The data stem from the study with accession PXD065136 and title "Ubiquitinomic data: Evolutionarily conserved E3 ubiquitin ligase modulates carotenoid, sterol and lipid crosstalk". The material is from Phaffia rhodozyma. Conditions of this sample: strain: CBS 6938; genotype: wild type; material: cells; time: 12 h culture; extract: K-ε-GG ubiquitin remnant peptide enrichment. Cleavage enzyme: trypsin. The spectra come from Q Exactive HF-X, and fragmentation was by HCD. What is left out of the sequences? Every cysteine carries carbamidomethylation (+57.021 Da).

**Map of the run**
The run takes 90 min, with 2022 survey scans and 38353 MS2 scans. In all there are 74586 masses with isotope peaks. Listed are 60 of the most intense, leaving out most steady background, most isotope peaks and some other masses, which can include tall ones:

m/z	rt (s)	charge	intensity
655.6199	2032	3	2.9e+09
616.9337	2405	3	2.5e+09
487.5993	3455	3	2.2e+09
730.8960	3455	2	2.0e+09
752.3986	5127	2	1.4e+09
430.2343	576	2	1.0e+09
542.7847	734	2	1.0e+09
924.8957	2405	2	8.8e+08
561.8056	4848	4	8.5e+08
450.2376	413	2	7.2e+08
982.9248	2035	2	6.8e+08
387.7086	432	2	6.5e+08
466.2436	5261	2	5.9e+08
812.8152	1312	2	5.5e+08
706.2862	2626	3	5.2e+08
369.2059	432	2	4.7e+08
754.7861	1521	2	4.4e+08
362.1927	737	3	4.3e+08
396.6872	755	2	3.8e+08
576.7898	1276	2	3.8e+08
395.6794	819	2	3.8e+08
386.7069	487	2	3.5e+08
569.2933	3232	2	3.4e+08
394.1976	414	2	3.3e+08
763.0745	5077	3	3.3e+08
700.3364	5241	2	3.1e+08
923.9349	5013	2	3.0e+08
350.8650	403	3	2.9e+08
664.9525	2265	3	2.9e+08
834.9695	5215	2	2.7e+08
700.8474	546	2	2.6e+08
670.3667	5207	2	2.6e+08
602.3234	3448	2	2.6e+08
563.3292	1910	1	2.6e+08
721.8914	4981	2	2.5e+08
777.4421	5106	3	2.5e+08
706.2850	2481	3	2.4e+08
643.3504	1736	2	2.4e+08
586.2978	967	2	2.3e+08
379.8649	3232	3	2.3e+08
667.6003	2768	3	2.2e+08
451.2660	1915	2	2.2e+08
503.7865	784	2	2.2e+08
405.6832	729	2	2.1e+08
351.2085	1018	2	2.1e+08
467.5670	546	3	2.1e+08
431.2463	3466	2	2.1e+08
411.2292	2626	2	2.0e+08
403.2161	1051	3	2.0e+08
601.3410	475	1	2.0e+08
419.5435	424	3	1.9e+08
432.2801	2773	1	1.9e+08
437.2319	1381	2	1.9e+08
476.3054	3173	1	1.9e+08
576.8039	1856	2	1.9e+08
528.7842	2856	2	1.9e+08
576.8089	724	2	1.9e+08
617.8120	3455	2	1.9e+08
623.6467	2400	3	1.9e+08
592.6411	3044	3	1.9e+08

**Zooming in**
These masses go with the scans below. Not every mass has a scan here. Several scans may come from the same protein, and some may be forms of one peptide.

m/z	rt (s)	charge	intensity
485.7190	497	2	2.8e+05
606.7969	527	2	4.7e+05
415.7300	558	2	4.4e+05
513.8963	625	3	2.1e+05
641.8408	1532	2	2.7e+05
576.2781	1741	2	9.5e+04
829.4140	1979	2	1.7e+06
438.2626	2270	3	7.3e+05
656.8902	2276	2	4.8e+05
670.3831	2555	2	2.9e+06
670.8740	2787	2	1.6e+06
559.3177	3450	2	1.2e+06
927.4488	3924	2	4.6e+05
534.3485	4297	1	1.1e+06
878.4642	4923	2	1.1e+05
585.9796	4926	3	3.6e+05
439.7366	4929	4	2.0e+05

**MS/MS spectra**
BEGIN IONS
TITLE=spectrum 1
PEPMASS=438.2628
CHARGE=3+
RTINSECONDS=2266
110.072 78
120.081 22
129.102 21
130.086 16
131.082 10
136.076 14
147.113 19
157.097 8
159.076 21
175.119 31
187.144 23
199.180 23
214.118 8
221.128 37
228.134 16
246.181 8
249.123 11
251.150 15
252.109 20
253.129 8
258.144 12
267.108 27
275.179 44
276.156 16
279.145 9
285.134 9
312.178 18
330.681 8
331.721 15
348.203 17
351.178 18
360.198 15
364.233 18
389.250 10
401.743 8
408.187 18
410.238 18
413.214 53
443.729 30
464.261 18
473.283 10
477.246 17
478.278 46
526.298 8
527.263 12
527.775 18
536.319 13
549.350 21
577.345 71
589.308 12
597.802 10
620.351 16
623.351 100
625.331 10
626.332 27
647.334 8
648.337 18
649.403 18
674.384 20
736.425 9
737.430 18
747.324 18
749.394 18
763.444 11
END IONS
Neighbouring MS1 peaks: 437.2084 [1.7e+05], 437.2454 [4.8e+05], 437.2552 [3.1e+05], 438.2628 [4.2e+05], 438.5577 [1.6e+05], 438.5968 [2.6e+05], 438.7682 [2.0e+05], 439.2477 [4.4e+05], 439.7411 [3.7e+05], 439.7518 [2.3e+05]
Potential peptides: {"IIHNVIPIHEK": 0.99}
From: Allergen (A0A0F7SFI8, Phaffia rhodozyma)
Fragment ions: Imm-H 110.07; y1-H2O 129.10; y1-NH3 130.09; y1 147.11; a2 199.18; y2-H2O 258.14; y2 276.16; y5²⁺ 312.18; int. PIH 348.20; int. HNV 351.18; b3 364.23; y3 413.21; int. IHNV 464.26; int. PIHE 477.25; b4 478.28; y4 526.30; a5 549.35; b5 577.35; y5 623.35

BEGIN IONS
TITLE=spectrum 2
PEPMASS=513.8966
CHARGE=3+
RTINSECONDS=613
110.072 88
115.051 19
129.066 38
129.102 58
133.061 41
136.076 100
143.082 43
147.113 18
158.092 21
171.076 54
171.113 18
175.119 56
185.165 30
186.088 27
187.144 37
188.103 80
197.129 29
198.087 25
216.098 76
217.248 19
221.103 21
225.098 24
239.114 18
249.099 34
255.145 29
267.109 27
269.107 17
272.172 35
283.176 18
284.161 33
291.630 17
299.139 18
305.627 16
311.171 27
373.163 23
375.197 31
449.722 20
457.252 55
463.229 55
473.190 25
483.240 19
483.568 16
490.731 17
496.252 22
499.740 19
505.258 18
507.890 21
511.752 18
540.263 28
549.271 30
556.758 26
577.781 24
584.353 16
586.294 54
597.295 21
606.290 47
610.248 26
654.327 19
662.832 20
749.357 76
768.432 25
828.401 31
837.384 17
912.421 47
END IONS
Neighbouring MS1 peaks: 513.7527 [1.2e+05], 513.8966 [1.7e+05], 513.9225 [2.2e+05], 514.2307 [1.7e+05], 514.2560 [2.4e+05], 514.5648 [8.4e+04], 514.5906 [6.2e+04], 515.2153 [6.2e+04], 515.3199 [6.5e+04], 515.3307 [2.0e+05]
Potential peptides: {"EHSHHYYEGQPR": 0.99}
From: Allergen (A0A0F7SFI8, Phaffia rhodozyma)
Fragment ions: Imm-H 110.07; Imm-Y 136.08; y1-NH3 158.09; y1 175.12; a2 239.11; b2-H2O 249.10; y2-NH3 255.15; b2 267.11; y2 272.17; b5-H2O²⁺ 305.63; y4 457.25; b4-H2O 473.19; p-H2O³⁺ 507.89; y5 586.29; b5-H2O 610.25; y6 749.36; y7 912.42

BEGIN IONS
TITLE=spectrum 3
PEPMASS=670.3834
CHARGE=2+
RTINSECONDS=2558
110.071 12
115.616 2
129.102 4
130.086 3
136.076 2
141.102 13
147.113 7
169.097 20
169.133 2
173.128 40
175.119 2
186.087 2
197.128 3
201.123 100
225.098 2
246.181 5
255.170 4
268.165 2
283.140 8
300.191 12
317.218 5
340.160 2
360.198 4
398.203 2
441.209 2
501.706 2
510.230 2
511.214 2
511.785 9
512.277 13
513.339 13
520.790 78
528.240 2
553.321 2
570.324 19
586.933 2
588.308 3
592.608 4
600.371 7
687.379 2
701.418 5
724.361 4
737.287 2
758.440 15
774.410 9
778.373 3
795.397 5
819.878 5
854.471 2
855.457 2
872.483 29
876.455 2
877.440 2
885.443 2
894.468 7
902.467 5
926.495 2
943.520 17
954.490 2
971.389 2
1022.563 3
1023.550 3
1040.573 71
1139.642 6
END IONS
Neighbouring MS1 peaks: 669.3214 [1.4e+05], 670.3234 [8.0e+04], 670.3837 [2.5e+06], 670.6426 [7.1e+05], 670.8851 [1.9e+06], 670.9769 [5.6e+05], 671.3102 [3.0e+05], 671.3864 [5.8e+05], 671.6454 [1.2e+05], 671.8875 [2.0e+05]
Potential peptides: {"TVVPANGTSPVAVK": 0.99}
From: Allergen (A0A0F7SFI8, Phaffia rhodozyma)
Fragment ions: y1-H2O 129.10; y1-NH3 130.09; int. PA-CO 141.10; y1 147.11; int. PA 169.10; int. VP-CO 169.13; a2 173.13; int. AN 186.09; int. VP 197.13; b2 201.12; y2 246.18; int. VPA 268.17; int. PAN 283.14; b3 300.19; y3 317.22; int. PANG 340.16; int. PANGT 441.21; y11-H2O²⁺ 511.79; y11-NH3²⁺ 512.28; y5 513.34; y11²⁺ 520.79; int. PANGTS 528.24; y12²⁺ 570.32; y6 600.37; y7 701.42; y8 758.44; y9-H2O 854.47; y9-NH3 855.46; y9 872.48; y10-NH3 926.50; y10 943.52; y11-H2O 1022.56; b11 1023.55; y11 1040.57; y12 1139.64

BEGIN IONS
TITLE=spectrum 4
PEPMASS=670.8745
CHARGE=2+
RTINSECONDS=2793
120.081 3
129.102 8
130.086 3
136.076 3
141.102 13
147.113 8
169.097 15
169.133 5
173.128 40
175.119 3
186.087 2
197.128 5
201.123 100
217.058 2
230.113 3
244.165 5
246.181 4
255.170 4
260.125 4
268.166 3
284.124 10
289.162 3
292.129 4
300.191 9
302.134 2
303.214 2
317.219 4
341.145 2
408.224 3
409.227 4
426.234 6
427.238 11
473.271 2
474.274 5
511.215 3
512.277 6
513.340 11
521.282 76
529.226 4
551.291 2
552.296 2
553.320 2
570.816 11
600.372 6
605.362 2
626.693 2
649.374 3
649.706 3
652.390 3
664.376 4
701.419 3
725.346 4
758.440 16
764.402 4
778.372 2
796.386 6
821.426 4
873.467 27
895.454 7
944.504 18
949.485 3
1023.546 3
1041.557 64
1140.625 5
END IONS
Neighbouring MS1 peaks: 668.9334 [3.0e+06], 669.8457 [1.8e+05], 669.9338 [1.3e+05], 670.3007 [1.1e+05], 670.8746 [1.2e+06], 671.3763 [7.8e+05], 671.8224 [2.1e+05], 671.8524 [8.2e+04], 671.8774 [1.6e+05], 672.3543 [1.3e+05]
Compared with scan 3, the neutral mass is about 0.98 Da heavier. Recurring here: that scan's b3, y1, y2, y3, y5, y6, y7 and y8. Shifted by that mass, divided by the ion's charge: scan 3's y9 to 873.47, y10 to 944.50, y11 to 1041.56, y11²⁺ to 521.28, y12 to 1140.63.
Potential peptides: {"TVVPAN[Deamidated]GTSPVAVK": 0.99}
From: Allergen (A0A0F7SFI8, Phaffia rhodozyma)
Fragment ions: y1-H2O 129.10; y1-NH3 130.09; int. PA-CO 141.10; y1 147.11; int. PA 169.10; int. VP-CO 169.13; a2 173.13; int. VP 197.13; b2 201.12; y2 246.18; int. VPA 268.17; int. PAN[Deamidated] 284.12; b3 300.19; y3 317.22; int. PAN[Deamidated]G 341.15; y11-H2O²⁺ 512.28; y5 513.34; y11²⁺ 521.28; int. PAN[Deamidated]GTS 529.23; y12²⁺ 570.82; y6 600.37; y7 701.42; y8 758.44; y9 873.47; y10 944.50; y11-H2O 1023.55; y11 1041.56; y12 1140.63

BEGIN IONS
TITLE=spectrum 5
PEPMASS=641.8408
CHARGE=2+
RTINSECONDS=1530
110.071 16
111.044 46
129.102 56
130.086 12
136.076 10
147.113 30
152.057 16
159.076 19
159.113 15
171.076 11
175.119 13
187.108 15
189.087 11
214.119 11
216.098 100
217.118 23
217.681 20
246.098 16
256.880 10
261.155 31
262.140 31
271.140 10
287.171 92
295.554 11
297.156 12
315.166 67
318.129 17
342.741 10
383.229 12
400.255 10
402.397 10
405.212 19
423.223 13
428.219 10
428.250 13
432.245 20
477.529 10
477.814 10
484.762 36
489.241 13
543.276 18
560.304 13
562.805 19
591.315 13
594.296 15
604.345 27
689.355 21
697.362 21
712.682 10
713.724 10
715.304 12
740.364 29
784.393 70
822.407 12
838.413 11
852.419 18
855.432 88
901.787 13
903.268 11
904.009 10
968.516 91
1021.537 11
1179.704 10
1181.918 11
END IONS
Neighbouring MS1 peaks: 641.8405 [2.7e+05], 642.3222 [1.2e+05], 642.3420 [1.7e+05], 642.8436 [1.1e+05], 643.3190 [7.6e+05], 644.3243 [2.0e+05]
Potential peptides: {"TGGVLASHQGIDK": 0.99}
From: Nad-aldehyde dehydrogenase (A0A0F7SUP5, Phaffia rhodozyma)
Fragment ions: Imm-H 110.07; y1-H2O 129.10; y1-NH3 130.09; y1 147.11; b2 159.08; int. GGV 214.12; b3 216.10; y2 262.14; a4 287.17; b4-H2O 297.16; b4 315.17; a5 400.26; y8²⁺ 428.22; b5 428.25; y4 432.25; y9²⁺ 484.76; y5-NH3 543.28; y5 560.30; y11²⁺ 562.81; y12²⁺ 591.32; y6 697.36; y7 784.39; y8-NH3 838.41; y8 855.43; y9 968.52; b11 1021.54

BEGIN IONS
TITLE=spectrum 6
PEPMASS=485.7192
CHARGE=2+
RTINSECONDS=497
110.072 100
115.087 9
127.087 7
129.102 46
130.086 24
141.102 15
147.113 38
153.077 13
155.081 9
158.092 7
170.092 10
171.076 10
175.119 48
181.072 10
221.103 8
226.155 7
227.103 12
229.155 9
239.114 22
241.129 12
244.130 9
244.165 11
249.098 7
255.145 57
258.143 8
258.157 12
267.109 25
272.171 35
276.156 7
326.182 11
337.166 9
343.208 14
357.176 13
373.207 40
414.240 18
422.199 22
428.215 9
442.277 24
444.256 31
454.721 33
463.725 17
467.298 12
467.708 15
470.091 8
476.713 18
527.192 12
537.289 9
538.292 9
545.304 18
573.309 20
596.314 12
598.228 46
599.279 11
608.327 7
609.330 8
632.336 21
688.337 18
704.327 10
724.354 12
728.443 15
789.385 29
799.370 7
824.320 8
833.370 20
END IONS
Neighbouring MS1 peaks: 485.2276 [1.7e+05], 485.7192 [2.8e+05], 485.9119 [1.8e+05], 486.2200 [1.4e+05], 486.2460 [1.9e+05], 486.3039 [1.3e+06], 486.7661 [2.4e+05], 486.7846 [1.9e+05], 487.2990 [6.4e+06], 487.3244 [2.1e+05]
Potential peptides: {"HEEMAPEK": 0.99}
From: Allergen (A0A0F7SFI8, Phaffia rhodozyma)
Fragment ions: Imm-H 110.07; y1-H2O 129.10; y1-NH3 130.09; y1 147.11; a2 239.11; b2-H2O 249.10; y2-H2O 258.14; b2 267.11; y2 276.16; y3 373.21; p-H2O²⁺ 476.71; b4 527.19; b5 598.23; y6 704.33; b7 824.32; y7 833.37

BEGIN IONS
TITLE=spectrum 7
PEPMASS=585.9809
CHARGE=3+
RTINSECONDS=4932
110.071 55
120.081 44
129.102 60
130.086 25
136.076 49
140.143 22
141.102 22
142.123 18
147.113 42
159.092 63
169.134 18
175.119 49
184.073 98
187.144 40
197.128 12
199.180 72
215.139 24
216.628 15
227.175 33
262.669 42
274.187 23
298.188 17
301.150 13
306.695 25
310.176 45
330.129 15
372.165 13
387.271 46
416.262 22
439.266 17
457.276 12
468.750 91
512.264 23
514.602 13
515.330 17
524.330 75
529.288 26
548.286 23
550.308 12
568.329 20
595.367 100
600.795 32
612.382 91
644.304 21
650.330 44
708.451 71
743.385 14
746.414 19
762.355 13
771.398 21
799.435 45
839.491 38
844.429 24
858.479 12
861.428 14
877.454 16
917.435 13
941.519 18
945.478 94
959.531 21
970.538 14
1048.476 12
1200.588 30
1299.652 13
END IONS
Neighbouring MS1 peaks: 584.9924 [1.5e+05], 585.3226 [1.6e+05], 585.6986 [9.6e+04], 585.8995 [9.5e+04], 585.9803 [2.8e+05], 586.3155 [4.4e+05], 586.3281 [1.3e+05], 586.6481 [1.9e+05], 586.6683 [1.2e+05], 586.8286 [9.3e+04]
Potential peptides: {"LTK[GG]VDDMMLAHLVR": 0.99}
From: Uncharacterized conserved protein (A0A0F7SPU2, Phaffia rhodozyma)
Fragment ions: Imm-H 110.07; y1 175.12; a2 187.14; b2-H2O 197.13; b2 215.14; y4²⁺ 262.67; y2 274.19; y5²⁺ 298.19; int. VDD 330.13; y3 387.27; b3-H2O 439.27; b3 457.28; y12³⁺ 514.60; y4 524.33; y13³⁺ 548.29; y5 595.37; y10²⁺ 600.80; y11²⁺ 650.33; y6 708.45; y12²⁺ 771.40; y7 839.49; b7 917.44; y8 970.54; b8 1048.48; y10 1200.59; y11 1299.65

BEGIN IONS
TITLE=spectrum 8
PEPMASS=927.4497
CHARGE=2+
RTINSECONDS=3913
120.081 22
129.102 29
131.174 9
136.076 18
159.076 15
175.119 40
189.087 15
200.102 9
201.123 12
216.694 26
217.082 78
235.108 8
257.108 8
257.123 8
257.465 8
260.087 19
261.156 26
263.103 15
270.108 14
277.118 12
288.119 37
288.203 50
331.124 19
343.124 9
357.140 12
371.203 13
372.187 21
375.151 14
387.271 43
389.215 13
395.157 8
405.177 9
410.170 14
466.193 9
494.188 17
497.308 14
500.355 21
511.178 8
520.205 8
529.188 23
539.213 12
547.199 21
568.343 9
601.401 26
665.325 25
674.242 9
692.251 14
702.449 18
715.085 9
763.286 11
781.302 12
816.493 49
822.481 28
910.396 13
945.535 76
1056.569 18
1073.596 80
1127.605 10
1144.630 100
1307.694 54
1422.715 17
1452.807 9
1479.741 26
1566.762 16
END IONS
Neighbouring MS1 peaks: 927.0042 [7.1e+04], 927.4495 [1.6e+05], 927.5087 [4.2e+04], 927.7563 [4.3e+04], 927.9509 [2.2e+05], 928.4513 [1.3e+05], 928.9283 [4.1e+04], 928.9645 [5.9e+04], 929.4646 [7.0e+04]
Potential peptides: {"TDASGDYAQENTTLVLR": 0.99}
From: Uncharacterized conserved protein (A0A0F7SPU2, Phaffia rhodozyma)
Fragment ions: Imm-Y 136.08; int. AS 159.08; y1 175.12; a2 189.09; int. AQ 200.10; b2 217.08; int. YA 235.11; int. SGD 260.09; b3-H2O 270.11; b3 288.12; y2 288.20; int. DASG 331.12; b4-H2O 357.14; b4 375.15; y3 387.27; y4 500.36; b6-H2O 529.19; b6 547.20; y5 601.40; b7-H2O 692.25; y6 702.45; b8-H2O 763.29; b8 781.30; y7 816.49; y8 945.54; y9-NH3 1056.57; y9 1073.60; y10-NH3 1127.61; y10 1144.63; y11 1307.69; y12 1422.72; y13 1479.74; y14 1566.76

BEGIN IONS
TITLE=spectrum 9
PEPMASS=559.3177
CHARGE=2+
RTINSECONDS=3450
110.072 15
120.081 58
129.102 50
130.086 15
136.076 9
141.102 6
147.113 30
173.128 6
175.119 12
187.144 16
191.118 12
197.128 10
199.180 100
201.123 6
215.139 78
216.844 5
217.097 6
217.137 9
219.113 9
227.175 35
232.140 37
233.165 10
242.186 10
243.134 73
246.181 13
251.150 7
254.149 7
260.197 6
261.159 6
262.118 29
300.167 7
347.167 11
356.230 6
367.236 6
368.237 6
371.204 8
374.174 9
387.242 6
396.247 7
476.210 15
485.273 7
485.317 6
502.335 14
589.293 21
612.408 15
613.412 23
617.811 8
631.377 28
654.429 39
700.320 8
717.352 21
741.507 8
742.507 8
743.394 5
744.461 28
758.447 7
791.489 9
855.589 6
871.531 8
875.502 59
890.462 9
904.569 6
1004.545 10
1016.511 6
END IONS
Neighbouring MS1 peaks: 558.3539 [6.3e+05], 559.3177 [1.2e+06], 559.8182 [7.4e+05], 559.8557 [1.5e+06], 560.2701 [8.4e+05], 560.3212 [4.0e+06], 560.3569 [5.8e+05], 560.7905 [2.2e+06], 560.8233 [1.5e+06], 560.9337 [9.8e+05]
Potential peptides: {"LEMLEK[GG]LK": 0.99}
From: Allergen (A0A0F7SFI8, Phaffia rhodozyma)
Fragment ions: y1-H2O 129.10; y1-NH3 130.09; y1 147.11; a2 215.14; y2-H2O 242.19; b2 243.13; y2 260.20; b3 374.17; int. LEK[GG] 485.27; y3 502.34; y4 631.38; y5 744.46; y6 875.50; y7 1004.55

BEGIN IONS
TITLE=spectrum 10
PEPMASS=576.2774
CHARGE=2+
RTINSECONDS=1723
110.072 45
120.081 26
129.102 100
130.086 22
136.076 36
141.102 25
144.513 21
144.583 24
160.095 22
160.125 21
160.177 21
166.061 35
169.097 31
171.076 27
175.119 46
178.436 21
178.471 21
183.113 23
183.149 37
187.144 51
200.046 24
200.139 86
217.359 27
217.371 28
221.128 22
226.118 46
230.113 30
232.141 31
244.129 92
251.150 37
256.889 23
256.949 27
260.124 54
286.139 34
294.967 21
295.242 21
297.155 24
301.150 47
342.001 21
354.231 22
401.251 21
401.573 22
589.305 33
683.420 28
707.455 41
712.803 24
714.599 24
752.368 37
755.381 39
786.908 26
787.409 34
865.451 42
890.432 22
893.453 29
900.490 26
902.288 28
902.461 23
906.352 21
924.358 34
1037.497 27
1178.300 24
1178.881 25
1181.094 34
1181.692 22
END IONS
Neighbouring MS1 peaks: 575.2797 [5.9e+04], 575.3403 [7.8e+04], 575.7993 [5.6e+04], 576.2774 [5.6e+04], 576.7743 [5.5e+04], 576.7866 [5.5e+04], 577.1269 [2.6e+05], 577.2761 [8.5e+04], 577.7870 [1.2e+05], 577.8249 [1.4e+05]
Potential peptides: unknown

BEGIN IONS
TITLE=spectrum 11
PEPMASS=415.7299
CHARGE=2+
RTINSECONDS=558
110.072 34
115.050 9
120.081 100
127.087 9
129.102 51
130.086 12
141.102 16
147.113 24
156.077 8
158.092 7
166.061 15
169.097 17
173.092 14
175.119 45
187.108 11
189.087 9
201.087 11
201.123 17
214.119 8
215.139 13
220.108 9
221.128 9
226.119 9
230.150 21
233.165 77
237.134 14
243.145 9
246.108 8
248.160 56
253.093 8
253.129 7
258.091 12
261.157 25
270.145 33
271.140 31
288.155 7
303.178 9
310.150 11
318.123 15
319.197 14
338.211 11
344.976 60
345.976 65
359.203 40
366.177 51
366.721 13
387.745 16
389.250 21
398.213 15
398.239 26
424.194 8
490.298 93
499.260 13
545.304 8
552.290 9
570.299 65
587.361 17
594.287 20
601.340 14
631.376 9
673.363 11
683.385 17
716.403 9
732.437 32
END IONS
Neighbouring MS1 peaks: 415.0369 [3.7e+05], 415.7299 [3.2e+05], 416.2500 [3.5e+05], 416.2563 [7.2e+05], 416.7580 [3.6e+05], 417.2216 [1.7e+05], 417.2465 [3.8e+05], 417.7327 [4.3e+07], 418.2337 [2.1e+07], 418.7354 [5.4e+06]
Potential peptides: {"FLATHNK": 0.99}
From: Allergen (A0A0F7SFI8, Phaffia rhodozyma)
Fragment ions: Imm-H 110.07; Imm-F 120.08; y1-H2O 129.10; y1-NH3 130.09; y1 147.11; a2 233.17; b2-H2O 243.15; b2 261.16; int. ATH 310.15; y3 398.21; int. ATHN 424.19; y4 499.26; b5-H2O 552.29; b5 570.30; y6 683.39

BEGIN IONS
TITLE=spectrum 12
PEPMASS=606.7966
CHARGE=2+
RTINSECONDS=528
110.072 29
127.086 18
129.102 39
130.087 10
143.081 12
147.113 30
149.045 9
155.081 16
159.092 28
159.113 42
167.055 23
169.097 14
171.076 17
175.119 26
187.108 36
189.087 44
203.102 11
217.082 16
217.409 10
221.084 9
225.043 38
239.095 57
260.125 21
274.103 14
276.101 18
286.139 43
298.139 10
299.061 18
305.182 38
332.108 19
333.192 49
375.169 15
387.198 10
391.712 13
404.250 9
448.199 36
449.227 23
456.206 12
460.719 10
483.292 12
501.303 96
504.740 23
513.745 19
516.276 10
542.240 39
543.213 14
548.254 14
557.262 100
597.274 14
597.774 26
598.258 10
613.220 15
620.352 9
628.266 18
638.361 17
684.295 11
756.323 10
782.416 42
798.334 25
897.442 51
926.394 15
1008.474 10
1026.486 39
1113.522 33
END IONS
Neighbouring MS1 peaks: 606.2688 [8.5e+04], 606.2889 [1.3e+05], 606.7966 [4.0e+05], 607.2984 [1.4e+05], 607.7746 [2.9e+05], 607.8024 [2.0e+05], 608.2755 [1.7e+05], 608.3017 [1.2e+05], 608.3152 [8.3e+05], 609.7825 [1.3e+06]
Potential peptides: {"VSEDGSHPVGTK": 0.99}
From: Allergen (A0A0F7SFI8, Phaffia rhodozyma)
Fragment ions: Imm-H 110.07; y1-H2O 129.10; y1-NH3 130.09; y1 147.11; a2 159.11; b2-H2O 169.10; b2 187.11; int. SE-CO 189.09; int. SE 217.08; b3-H2O 298.14; y3 305.18; int. SED 332.11; y8²⁺ 391.71; y4 404.25; y9²⁺ 449.23; y5-H2O 483.29; y5 501.30; y10-H2O²⁺ 504.74; y10²⁺ 513.75; y11-H2O²⁺ 548.25; y11²⁺ 557.26; y6-H2O 620.35; y6 638.36; y8 782.42; y9 897.44; y10-H2O 1008.47; y10 1026.49; y11 1113.52

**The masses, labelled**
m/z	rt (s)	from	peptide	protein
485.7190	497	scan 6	HEEMAPEK	Allergen (A0A0F7SFI8)
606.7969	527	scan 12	VSEDGSHPVGTK	Allergen (A0A0F7SFI8)
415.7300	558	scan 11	FLATHNK	Allergen (A0A0F7SFI8)
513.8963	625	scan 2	EHSHHYYEGQPR	Allergen (A0A0F7SFI8)
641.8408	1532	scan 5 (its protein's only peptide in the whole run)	TGGVLASHQGIDK	Nad-aldehyde dehydrogenase (A0A0F7SUP5) (rests on one peptide)
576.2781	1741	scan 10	unknown	-
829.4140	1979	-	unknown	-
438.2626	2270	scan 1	IIHNVIPIHEK	Allergen (A0A0F7SFI8)
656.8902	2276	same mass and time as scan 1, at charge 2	IIHNVIPIHEK	Allergen (A0A0F7SFI8)
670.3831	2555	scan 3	TVVPANGTSPVAVK	Allergen (A0A0F7SFI8)
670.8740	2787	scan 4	TVVPAN[Deamidated]GTSPVAVK	Allergen (A0A0F7SFI8)
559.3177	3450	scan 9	LEMLEK[GG]LK	Allergen (A0A0F7SFI8)
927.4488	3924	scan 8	TDASGDYAQENTTLVLR	Uncharacterized conserved protein (A0A0F7SPU2)
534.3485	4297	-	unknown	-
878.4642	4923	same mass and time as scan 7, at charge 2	LTK[GG]VDDMMLAHLVR	Uncharacterized conserved protein (A0A0F7SPU2)
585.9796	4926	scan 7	LTK[GG]VDDMMLAHLVR	Uncharacterized conserved protein (A0A0F7SPU2)
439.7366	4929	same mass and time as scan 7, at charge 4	LTK[GG]VDDMMLAHLVR	Uncharacterized conserved protein (A0A0F7SPU2)

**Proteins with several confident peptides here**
- Scans 1, 2, 3, 4, 6, 9, 11 and 12: 7 peptides of Allergen (A0A0F7SFI8, Phaffia rhodozyma). These scans cover residues 9-15, 85-100, 148-158 and 195-232 of its 236 residues.
- Scans 7 and 8: 2 peptides of Uncharacterized conserved protein (A0A0F7SPU2, Phaffia rhodozyma). These scans cover residues 45-58 and 112-128 of its 155 residues.